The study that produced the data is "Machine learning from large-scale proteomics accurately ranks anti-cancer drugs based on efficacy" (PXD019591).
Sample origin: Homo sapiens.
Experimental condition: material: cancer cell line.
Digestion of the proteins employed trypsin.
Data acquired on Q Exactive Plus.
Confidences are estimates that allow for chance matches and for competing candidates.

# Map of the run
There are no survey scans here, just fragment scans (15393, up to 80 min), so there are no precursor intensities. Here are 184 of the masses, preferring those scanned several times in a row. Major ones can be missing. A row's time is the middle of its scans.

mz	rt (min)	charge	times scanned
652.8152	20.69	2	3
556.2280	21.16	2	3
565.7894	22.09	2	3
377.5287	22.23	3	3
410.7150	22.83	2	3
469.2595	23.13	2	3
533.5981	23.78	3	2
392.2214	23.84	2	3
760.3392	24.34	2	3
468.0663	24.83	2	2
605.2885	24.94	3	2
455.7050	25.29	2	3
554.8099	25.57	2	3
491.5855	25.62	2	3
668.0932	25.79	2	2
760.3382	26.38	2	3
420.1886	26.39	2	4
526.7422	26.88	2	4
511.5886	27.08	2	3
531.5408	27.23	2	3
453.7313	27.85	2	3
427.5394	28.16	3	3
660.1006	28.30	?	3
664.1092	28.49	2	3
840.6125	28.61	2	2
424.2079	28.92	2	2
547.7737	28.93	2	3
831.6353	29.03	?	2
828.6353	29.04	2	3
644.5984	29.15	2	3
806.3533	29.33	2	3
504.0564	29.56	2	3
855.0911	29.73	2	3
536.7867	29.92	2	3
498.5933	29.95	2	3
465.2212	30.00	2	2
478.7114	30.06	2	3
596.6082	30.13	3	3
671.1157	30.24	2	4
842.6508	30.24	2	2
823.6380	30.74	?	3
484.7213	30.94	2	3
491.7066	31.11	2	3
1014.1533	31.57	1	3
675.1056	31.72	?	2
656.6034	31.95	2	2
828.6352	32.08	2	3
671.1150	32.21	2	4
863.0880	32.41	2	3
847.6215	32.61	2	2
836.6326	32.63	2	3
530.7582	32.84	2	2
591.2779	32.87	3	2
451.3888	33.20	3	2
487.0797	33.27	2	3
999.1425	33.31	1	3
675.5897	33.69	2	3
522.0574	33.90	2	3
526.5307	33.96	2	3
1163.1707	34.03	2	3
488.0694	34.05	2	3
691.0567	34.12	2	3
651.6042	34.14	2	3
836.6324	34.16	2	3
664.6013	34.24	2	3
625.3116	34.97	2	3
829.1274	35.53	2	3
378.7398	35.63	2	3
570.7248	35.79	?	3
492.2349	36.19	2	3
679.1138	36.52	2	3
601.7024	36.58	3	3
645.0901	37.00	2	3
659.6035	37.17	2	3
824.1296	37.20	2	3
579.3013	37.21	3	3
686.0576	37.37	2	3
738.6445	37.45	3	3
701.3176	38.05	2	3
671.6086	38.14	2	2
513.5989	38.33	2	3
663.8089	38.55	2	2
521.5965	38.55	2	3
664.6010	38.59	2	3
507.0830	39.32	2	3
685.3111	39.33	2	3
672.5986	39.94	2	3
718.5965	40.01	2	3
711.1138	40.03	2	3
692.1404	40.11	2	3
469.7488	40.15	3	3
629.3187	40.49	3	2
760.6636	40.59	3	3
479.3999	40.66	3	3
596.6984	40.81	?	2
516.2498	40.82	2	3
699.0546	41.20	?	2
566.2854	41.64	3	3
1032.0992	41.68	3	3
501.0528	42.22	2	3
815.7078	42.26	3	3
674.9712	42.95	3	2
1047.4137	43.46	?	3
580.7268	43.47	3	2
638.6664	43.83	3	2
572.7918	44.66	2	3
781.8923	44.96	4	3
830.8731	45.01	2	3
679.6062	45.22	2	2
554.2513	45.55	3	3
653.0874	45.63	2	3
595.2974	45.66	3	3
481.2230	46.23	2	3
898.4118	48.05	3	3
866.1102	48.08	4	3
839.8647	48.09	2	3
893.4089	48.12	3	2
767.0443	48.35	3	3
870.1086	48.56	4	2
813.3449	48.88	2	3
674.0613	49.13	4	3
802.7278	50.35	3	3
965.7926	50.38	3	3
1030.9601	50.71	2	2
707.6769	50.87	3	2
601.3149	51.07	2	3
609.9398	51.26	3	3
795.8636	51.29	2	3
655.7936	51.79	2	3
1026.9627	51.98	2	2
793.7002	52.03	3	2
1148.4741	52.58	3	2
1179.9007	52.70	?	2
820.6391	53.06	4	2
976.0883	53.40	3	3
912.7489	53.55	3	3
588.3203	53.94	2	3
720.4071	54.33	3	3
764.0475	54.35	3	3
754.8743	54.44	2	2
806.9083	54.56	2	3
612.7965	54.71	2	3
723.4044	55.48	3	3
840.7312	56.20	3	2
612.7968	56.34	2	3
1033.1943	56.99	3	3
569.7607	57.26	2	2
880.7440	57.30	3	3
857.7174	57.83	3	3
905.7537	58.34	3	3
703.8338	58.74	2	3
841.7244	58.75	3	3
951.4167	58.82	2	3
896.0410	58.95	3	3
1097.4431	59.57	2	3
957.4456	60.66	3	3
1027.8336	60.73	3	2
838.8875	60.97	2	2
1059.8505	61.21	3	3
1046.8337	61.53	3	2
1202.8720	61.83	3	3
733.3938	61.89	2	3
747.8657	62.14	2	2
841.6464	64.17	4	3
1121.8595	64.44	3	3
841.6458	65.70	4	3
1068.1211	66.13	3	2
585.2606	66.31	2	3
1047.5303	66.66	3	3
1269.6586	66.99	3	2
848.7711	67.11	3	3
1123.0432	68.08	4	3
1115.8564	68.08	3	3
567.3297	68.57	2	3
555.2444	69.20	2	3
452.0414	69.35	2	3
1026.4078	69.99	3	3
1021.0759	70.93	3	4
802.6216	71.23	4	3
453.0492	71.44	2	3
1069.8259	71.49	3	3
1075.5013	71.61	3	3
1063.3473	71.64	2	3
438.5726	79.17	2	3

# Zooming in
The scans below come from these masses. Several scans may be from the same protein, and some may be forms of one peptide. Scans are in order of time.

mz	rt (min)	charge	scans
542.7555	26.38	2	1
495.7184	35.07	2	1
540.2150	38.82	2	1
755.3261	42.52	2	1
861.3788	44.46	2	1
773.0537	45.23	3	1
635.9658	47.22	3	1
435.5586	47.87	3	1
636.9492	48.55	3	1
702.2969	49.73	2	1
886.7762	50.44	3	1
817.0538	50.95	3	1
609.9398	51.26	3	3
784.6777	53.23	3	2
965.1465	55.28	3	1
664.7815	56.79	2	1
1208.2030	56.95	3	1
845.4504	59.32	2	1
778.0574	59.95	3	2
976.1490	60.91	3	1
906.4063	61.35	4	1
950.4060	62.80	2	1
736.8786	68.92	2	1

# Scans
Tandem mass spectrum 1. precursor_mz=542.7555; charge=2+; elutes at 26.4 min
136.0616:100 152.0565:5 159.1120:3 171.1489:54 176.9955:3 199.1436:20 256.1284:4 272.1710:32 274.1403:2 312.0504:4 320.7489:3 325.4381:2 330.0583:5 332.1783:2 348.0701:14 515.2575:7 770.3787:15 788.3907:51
Peak identities: 171.1489 is a(2), 199.1436 is b(2), 256.1284 is internal-VSS-H2O, 272.1710 is y(2), 274.1403 is internal-VSS, 515.2575 is y(5)-H3PO4, 788.3907 is y(8)-H3PO4
Assignment: VVSSVSSS[+79.9663]PR
Assignment confidence: 50%
Alternatives: VVSSVS[+79.9663]SSPR [20%]; VVSSVSS[+79.9663]SPR [10%]; VVSS[+79.9663]VSSSPR [5%]; something else [15%]
The fragments leave the site open.

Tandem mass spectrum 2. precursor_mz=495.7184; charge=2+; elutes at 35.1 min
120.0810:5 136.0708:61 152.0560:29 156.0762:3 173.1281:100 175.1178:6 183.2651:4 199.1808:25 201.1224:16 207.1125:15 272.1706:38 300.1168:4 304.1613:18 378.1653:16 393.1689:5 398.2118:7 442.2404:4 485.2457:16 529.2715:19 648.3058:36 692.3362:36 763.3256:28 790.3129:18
Peak identities: 173.1281 is a(2), 175.1178 is y(1), 201.1224 is b(2), 272.1706 is y(2), 442.2404 is y(4)-H3PO4, 529.2715 is y(5)-H3PO4, 692.3362 is y(6)-H3PO4, 790.3129 is y(6)
Assignment: SLYSTS[+79.9663]PR
Assignment confidence: 80%
Alternatives: SLYST[+79.9663]SPR [5%]
The fragments leave the site open.

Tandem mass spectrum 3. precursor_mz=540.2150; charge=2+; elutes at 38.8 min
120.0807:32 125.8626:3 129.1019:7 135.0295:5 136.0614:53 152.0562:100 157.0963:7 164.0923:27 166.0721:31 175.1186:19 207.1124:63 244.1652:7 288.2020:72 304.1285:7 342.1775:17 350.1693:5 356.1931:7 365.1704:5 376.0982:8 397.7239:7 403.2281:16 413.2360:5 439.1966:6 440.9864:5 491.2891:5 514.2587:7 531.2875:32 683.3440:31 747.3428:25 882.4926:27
Peak identities: 120.0807 is Imm-F, 175.1186 is y(1), 207.1124 is a(2), 288.2020 is y(2), 304.1285 is b(3)-H3PO4, 403.2281 is y(3), 514.2587 is y(4)-NH3, 531.2875 is y(4), 747.3428 is y(6)-H3PO4
Assignment: SFS[+79.9663]M[+15.9949]QDLR
Assignment confidence: 95%
Alternatives: none found

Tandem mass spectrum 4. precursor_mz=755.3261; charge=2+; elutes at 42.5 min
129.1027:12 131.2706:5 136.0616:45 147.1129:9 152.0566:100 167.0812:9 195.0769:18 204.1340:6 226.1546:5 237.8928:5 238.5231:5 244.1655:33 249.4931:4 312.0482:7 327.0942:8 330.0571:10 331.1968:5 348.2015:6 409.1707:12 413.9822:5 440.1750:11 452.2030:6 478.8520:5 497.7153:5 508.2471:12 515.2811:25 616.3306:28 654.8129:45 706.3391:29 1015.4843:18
Peak identities: 129.1027 is y(1)-H2O, 147.1129 is y(1), 226.1546 is y(2)-H2O, 244.1655 is y(2), 331.1968 is y(3), 508.2471 is y(9)++, 515.2811 is y(5), 616.3306 is y(6), 706.3391 is prec-H3PO4++, 1015.4843 is y(9)
Assignment: MS[+79.9663]PVDFHTPSSPK
Assignment confidence: 99%
Alternatives: none found

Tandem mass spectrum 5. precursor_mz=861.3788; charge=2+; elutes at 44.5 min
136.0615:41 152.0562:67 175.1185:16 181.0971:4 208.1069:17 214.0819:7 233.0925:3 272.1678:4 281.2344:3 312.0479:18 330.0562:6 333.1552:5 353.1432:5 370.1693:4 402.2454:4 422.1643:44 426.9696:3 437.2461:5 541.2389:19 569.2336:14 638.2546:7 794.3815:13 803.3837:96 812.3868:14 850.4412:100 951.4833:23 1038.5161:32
Peak identities: 175.1185 is y(1), 208.1069 is b(2)-H2O, 353.1432 is b(4)-NH3, 370.1693 is b(4), 437.2461 is y(3), 812.3868 is prec-H3PO4++, 850.4412 is y(8), 951.4833 is y(9), 1038.5161 is y(10)
Assignment: QPSGS[+79.9663]FSTPGSATYVR
Assignment confidence: 85%
Alternatives: something else [15%]

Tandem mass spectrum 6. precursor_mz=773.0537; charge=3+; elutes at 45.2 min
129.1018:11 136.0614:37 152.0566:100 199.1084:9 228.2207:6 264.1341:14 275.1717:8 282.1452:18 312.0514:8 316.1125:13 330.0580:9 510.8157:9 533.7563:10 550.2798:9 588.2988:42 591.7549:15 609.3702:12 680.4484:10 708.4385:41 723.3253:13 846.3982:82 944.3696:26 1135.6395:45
Peak identities: 129.1018 is y(1)-H2O, 275.1717 is y(3), 588.2988 is y(6), 591.7549 is y(12)++, 609.3702 is b(5), 680.4484 is a(6), 708.4385 is b(6), 1135.6395 is b(11)
Assignment: IRPLEVPTTAGPASAST[+79.9663]PTDGAK
Assignment confidence: 30%
Alternatives: IRPLEVPTTAGPASAS[+79.9663]TPTDGAK [15%]; IRPLEVPTTAGPAS[+79.9663]ASTPTDGAK [15%]; something else [40%]
The fragments leave the site open.

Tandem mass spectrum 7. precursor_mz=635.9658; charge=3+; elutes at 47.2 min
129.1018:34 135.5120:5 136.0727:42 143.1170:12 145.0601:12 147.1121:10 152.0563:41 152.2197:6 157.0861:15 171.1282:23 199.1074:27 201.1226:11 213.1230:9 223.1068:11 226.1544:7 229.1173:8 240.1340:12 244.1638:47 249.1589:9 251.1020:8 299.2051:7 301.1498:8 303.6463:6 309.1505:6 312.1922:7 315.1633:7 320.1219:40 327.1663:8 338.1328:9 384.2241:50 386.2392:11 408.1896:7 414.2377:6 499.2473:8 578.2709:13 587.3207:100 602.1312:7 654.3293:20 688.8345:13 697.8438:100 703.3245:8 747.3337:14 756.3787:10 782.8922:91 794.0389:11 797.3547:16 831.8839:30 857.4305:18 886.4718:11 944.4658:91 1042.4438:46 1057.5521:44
Peak identities: 129.1018 is y(1)-H2O, 136.0727 is Imm-Y, 145.0601 is b(2), 147.1121 is y(1), 201.1226 is internal-LS, 223.1068 is internal-SY-CO, 226.1544 is y(2)-H2O, 244.1638 is y(2), 251.1020 is internal-SY, 301.1498 is b(4), 315.1633 is internal-KDA, 320.1219 is internal-SSY-H2O, 338.1328 is internal-SSY, 384.2241 is y(4)-H3PO4, 386.2392 is a(5), 414.2377 is b(5), 499.2473 is y(5)-H3PO4, 578.2709 is y(10)++, 654.3293 is y(12)-H3PO4++, 697.8438 is y(13)-H3PO4++, 703.3245 is y(12)++, 756.3787 is y(7)-H3PO4, 782.8922 is b(16)-H3PO4++, 831.8839 is y(15)++, 857.4305 is y(8)-H3PO4, 944.4658 is y(9)-H3PO4, 1042.4438 is y(9), 1057.5521 is y(10)-H3PO4
Assignment: SGVGLSSYLSTEKDAS[+79.9663]PK
Assignment confidence: 99%
Alternatives: none found

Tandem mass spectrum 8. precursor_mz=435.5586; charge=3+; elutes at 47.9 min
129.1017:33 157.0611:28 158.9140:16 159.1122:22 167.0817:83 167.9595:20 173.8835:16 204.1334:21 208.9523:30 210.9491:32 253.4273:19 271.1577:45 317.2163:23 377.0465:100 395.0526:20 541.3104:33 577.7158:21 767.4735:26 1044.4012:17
Peak identities: 129.1017 is y(1)-H2O, 157.0611 is b(2)-H3PO4, 159.1122 is y(3)++, 204.1334 is y(2), 271.1577 is y(5)++, 317.2163 is y(3), 541.3104 is y(5), 767.4735 is y(7)
Assignment: SS[+79.9663]PSVLIHSLGK
Assignment confidence: 65%
Alternatives: S[+79.9663]SPSVLIHSLGK [20%]; something else [15%]
The fragments leave the site open.

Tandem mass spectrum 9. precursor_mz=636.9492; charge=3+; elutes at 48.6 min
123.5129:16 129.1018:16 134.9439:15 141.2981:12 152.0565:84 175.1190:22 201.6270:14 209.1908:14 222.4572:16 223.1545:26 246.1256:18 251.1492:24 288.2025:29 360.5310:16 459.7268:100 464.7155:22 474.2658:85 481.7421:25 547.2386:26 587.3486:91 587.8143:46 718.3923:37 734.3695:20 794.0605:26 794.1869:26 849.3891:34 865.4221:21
Peak identities: 175.1190 is y(1), 223.1545 is a(2), 251.1492 is b(2), 288.2025 is y(2), 474.2658 is y(4), 481.7421 is y(8)++, 547.2386 is b(10)-H3PO4++, 587.3486 is y(5), 718.3923 is y(6), 849.3891 is b(8)-H3PO4, 865.4221 is y(7)
Assignment: HLQQGSES[+79.9663]PM[+15.9949]MIGELR
Assignment confidence: 55%
Alternatives: HLQQGS[+79.9663]ESPM[+15.9949]MIGELR [45%]
The fragments leave the site open.

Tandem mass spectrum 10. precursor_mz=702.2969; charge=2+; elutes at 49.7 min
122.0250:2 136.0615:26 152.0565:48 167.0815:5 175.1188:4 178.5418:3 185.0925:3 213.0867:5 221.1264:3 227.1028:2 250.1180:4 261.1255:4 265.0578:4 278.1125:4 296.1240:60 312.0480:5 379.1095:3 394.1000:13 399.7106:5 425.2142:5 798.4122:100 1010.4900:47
Peak identities: 167.0815 is b(2)-H3PO4, 175.1188 is y(1), 185.0925 is internal-PD-CO, 213.0867 is internal-PD, 227.1028 is internal-PE, 265.0578 is b(2), 296.1240 is b(3)-H3PO4, 394.1000 is b(3), 399.7106 is y(6)++, 425.2142 is y(3), 798.4122 is y(6), 1010.4900 is y(8)
Assignment: S[+79.9663]PEPDPYLSYR
Assignment confidence: 99%
Alternatives: none found

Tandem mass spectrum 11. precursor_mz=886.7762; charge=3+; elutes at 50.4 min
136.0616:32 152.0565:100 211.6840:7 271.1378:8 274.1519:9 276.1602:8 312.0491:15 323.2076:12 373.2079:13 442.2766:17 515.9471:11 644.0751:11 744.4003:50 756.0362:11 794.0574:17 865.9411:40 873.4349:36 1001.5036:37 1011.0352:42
Peak identities: 323.2076 is internal-PPK, 442.2766 is y(4), 744.4003 is y(7), 873.4349 is y(8), 1001.5036 is y(9), 1011.0352 is y(19)++
Assignment: ANSALT[+79.9663]PPKPESGLTLQESNTPGLR
Assignment confidence: 30%
Alternatives: ANS[+79.9663]ALTPPKPESGLTLQESNTPGLR [25%]; something else [45%]
The fragments leave the site open.

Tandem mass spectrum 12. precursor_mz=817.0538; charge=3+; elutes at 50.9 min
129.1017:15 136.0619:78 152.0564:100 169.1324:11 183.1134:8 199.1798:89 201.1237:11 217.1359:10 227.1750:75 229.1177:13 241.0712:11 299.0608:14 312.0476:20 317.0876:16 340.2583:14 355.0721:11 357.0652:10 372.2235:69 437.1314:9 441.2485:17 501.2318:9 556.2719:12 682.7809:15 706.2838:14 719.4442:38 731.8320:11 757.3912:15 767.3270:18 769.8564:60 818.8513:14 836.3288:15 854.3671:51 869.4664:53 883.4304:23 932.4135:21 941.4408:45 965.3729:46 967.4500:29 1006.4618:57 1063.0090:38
Peak identities: 129.1017 is y(1)-H2O, 199.1798 is a(2), 227.1750 is b(2), 340.2583 is b(3), 372.2235 is y(3), 441.2485 is y(4)-H3PO4, 706.2838 is y(6)-H2O, 769.8564 is y(14)-H3PO4++, 818.8513 is y(14)++, 883.4304 is b(16)-NH3++, 932.4135 is y(16)++, 1006.4618 is y(18)-H3PO4++, 1063.0090 is y(19)-H3PO4++
Assignment: LIIMDNLGPEQERDTGQS[+79.9663]PQK
Assignment confidence: 90%
Alternatives: none found

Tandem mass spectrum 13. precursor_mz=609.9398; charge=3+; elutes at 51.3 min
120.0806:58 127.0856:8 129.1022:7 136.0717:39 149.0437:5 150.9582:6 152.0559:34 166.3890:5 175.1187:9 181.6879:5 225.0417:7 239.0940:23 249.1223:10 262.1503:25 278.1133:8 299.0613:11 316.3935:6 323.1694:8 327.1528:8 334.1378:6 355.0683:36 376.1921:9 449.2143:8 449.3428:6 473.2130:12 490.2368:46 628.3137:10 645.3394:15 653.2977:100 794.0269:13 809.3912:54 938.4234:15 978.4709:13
Peak identities: 120.0806 is Imm-F, 127.0856 is a(2), 175.1187 is y(1), 262.1503 is y(2), 278.1133 is internal-YN, 323.1694 is internal-PPQ, 327.1528 is y(5)++, 334.1378 is internal-FEG, 376.1921 is y(3), 449.2143 is b(5)-H3PO4, 473.2130 is y(4)-NH3, 490.2368 is y(4), 645.3394 is b(7)-H3PO4, 653.2977 is y(5), 809.3912 is y(7), 938.4234 is y(8), 978.4709 is b(10)-H3PO4
Assignment: GPPQS[+79.9663]PVFEGVYNNSR
Assignment confidence: 99%
Alternatives: none found

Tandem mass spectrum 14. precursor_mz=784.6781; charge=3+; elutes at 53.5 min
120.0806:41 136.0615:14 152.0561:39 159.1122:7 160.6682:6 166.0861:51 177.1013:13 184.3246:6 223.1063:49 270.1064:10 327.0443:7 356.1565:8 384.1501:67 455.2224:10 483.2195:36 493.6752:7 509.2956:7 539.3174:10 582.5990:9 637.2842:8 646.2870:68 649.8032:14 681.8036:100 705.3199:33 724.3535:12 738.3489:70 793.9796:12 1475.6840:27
Peak identities: no ion series assigned
Assignment: none found

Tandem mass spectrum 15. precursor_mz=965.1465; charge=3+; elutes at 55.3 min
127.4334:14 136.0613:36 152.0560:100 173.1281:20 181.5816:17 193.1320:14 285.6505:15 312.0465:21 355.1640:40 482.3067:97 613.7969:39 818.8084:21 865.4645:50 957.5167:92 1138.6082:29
Peak identities: 173.1281 is a(2), 193.1320 is y(3)++, 482.3067 is y(4), 865.4645 is y(17)++, 957.5167 is y(19)++, 1138.6082 is y(10)
Assignment: TVQS[+79.9663]PNSSVPSPGLAGPVTMTSVHPPIR
Assignment confidence: 40%
Alternatives: TVQSPNS[+79.9663]SVPSPGLAGPVTMTSVHPPIR [5%]; TVQSPNSS[+79.9663]VPSPGLAGPVTMTSVHPPIR [5%]; something else [50%]
The fragments leave the site open.

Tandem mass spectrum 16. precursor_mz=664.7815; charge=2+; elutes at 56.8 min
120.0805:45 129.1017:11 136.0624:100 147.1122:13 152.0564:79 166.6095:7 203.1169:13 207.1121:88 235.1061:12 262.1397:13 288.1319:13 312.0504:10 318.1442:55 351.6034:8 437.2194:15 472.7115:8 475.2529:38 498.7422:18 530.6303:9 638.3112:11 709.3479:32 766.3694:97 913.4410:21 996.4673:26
Peak identities: 120.0805 is Imm-F, 129.1017 is y(1)-H2O, 147.1122 is y(1), 207.1121 is a(2), 235.1061 is b(2), 262.1397 is y(2), 318.1442 is b(3)-H3PO4, 475.2529 is y(5), 498.7422 is y(10)-H3PO4++, 638.3112 is y(6), 709.3479 is y(7), 766.3694 is y(8), 913.4410 is y(9), 996.4673 is y(10)-H3PO4
Assignment: SFT[+79.9663]FGAYGGVDK
Assignment confidence: 99%
Alternatives: none found

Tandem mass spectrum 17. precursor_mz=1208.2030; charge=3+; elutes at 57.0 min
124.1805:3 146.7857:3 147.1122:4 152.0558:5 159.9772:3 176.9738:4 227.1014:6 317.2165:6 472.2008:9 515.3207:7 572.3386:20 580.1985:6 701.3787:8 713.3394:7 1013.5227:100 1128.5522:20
Peak identities: 147.1122 is y(1), 227.1014 is internal-PE, 317.2165 is y(3), 472.2008 is internal-PSTGE, 515.3207 is y(5), 572.3386 is y(6), 580.1985 is internal-PS[+79.9663]SLD, 701.3787 is y(7), 1013.5227 is y(10), 1128.5522 is y(11)
Assignment: EVDPSTGELQSLQM[+15.9949]PESEGPS[+79.9663]SLDPSQEGPTGLK
Assignment confidence: 10%
Alternatives: EVDPSTGELQSLQM[+15.9949]PES[+79.9663]EGPSSLDPSQEGPTGLK [10%]; EVDPSTGELQSLQM[+15.9949]PESEGPSS[+79.9663]LDPSQEGPTGLK [10%]; EVDPS[+79.9663]TGELQSLQM[+15.9949]PESEGPSSLDPSQEGPTGLK [10%]; something else [60%]
The fragments leave the site open.

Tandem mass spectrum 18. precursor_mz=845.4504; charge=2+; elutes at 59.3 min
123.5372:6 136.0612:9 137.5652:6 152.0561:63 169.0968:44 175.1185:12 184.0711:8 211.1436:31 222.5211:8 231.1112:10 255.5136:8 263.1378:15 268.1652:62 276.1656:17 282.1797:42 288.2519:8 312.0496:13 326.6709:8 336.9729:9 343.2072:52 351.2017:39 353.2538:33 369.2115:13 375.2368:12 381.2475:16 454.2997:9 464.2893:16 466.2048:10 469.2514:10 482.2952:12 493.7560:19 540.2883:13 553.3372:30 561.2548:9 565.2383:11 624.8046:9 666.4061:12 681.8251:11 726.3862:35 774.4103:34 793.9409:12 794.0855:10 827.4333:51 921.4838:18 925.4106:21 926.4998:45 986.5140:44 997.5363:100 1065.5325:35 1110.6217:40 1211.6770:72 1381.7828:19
Peak identities: 169.0968 is internal-PA, 175.1185 is y(1), 211.1436 is b(2), 268.1652 is internal-PAV, 282.1797 is b(3), 343.2072 is y(3), 353.2538 is a(4), 369.2115 is internal-PAVT, 381.2475 is b(4), 454.2997 is a(5), 464.2893 is b(5)-H2O, 469.2514 is y(5)-H3PO4, 482.2952 is b(5), 540.2883 is y(6)-H3PO4, 726.3862 is y(8)-H3PO4, 827.4333 is y(9)-H3PO4, 925.4106 is y(9), 926.4998 is y(10)-H3PO4, 997.5363 is y(11)-H3PO4, 1110.6217 is y(12)-H3PO4, 1211.6770 is y(13)-H3PO4, 1381.7828 is y(15)-H3PO4
Assignment: IPAVTLAVTSVAGS[+79.9663]PAR
Assignment confidence: 99%
Alternatives: none found

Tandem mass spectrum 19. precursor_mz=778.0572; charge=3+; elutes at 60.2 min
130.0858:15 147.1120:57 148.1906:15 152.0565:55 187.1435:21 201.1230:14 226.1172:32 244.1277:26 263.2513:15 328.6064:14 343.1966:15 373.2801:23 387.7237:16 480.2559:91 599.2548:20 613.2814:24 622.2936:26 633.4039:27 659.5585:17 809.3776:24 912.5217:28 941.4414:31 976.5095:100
Peak identities: no ion series assigned
Assignment: unassigned

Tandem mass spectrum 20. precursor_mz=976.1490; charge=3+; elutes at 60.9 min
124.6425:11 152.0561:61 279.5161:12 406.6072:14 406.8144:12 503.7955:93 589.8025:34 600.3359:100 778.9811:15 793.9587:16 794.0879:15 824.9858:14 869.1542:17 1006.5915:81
Peak identities: 503.7955 is y(9)++, 600.3359 is y(5), 1006.5915 is y(9)
Assignment: S[+79.9663]PEEPSTPGTVVSSPSISTPPIVPDIQK
Assignment confidence: 15%
Alternatives: SPEEPSTPGTVVSS[+79.9663]PSISTPPIVPDIQK [15%]; SPEEPST[+79.9663]PGTVVSSPSISTPPIVPDIQK [10%]; something else [60%]
The fragments leave the site open.

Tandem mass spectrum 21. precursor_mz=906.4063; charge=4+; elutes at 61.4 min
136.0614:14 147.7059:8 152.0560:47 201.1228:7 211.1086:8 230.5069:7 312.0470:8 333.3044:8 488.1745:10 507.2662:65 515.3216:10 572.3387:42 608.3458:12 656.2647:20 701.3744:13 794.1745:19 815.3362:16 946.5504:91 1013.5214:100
Peak identities: 201.1228 is a(2), 211.1086 is b(2)-H2O, 507.2662 is y(10)++, 515.3216 is y(5), 572.3387 is y(6), 701.3744 is y(7), 815.3362 is b(8), 1013.5214 is y(10)
Assignment: EVDPSTGELQSLQM[+15.9949]PESEGPSS[+79.9663]LDPSQEGPTGLK
Assignment confidence: 20%
Alternatives: EVDPSTGELQS[+79.9663]LQM[+15.9949]PESEGPSSLDPSQEGPTGLK [15%]; EVDPSTGELQSLQM[+15.9949]PES[+79.9663]EGPSSLDPSQEGPTGLK [15%]; EVDPSTGELQSLQM[+15.9949]PESEGPS[+79.9663]SLDPSQEGPTGLK [10%]; something else [40%]
The fragments leave the site open.

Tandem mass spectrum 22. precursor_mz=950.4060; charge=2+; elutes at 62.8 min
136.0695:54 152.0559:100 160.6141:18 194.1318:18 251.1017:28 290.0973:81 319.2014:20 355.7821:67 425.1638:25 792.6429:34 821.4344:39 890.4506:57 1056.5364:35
Peak identities: 290.0973 is b(3), 821.4344 is y(7), 890.4506 is y(8)-H3PO4
Assignment: SSDYQFPSS[+79.9663]PFTDTLK
Assignment confidence: 40%
Alternatives: SSDY[+79.9663]QFPSSPFTDTLK [10%]; SSDYQFPS[+79.9663]SPFTDTLK [5%]; something else [45%]
The fragments leave the site open.

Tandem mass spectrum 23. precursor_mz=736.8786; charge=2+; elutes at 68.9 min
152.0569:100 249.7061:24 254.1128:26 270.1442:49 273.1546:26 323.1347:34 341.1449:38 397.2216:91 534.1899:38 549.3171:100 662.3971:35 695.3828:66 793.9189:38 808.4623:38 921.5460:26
Peak identities: 254.1128 is b(3)-H3PO4, 341.1449 is b(4)-H3PO4, 397.2216 is y(3), 534.1899 is b(5)-H2O, 695.3828 is y(6), 808.4623 is y(7), 921.5460 is y(8)
Assignment: S[+79.9663]PSSLLIANLHLQ
Assignment confidence: 70%
Alternatives: SPS[+79.9663]SLLIANLHLQ [25%]
The fragments leave the site open.

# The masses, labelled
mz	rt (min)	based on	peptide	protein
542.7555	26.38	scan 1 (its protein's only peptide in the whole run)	VVSSVSSS[+79.9663]PR (site uncertain)	KDM5A (rests on one peptide)
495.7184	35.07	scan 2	SLYSTS[+79.9663]PR (site uncertain)	GRIP1
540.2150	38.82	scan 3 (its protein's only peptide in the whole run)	SFS[+79.9663]M[+15.9949]QDLR	REEP4 (rests on one peptide)
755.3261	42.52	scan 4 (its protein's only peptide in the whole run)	MS[+79.9663]PVDFHTPSSPK	NRG1 (rests on one peptide)
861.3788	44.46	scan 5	QPSGS[+79.9663]FSTPGSATYVR	SIPA1L3
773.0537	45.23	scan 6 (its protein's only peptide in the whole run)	IRPLEVPTTAGPASAST[+79.9663]PTDGAK (only a guess)	PRR12, if the peptide is right (rests on one peptide)
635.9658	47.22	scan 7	SGVGLSSYLSTEKDAS[+79.9663]PK	SARG
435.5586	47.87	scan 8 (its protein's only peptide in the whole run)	SS[+79.9663]PSVLIHSLGK (site uncertain)	RAI14 (rests on one peptide)
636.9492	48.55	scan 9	HLQQGSES[+79.9663]PM[+15.9949]MIGELR (site uncertain)	USP24
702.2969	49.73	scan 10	S[+79.9663]PEPDPYLSYR	CLK3
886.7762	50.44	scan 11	ANSALT[+79.9663]PPKPESGLTLQESNTPGLR (only a guess)	SARG, if the peptide is right
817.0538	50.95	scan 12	LIIMDNLGPEQERDTGQS[+79.9663]PQK	SIPA1L3
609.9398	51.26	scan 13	GPPQS[+79.9663]PVFEGVYNNSR	ATXN2L
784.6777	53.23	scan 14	unlabelled	-
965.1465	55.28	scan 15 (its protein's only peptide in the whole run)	TVQS[+79.9663]PNSSVPSPGLAGPVTMTSVHPPIR (only a guess)	TRIM24, if the peptide is right (rests on one peptide)
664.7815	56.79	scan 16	SFT[+79.9663]FGAYGGVDK	RAP1GAP
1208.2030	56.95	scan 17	EVDPSTGELQSLQM[+15.9949]PESEGPS[+79.9663]SLDPSQEGPTGLK (only a guess)	SQSTM1, if the peptide is right
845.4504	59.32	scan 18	IPAVTLAVTSVAGS[+79.9663]PAR	MTCL1
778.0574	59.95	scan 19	unlabelled	-
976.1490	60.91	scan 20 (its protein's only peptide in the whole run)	S[+79.9663]PEEPSTPGTVVSSPSISTPPIVPDIQK (only a guess)	PCF11, if the peptide is right (rests on one peptide)
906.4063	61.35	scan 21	EVDPSTGELQSLQM[+15.9949]PESEGPSS[+79.9663]LDPSQEGPTGLK (only a guess)	SQSTM1, if the peptide is right
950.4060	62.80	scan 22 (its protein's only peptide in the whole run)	SSDYQFPSS[+79.9663]PFTDTLK (only a guess)	TASOR, if the peptide is right (rests on one peptide)
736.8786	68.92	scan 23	S[+79.9663]PSSLLIANLHLQ (site uncertain)	FAM91A1

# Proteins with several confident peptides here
- Scans 5 and 12: 2 peptides of Signal-induced proliferation-associated 1-like protein 3 (SIPA1L3, O60292). These scans cover residues 1156-1171 and 1517-1537 of its 1781 residues.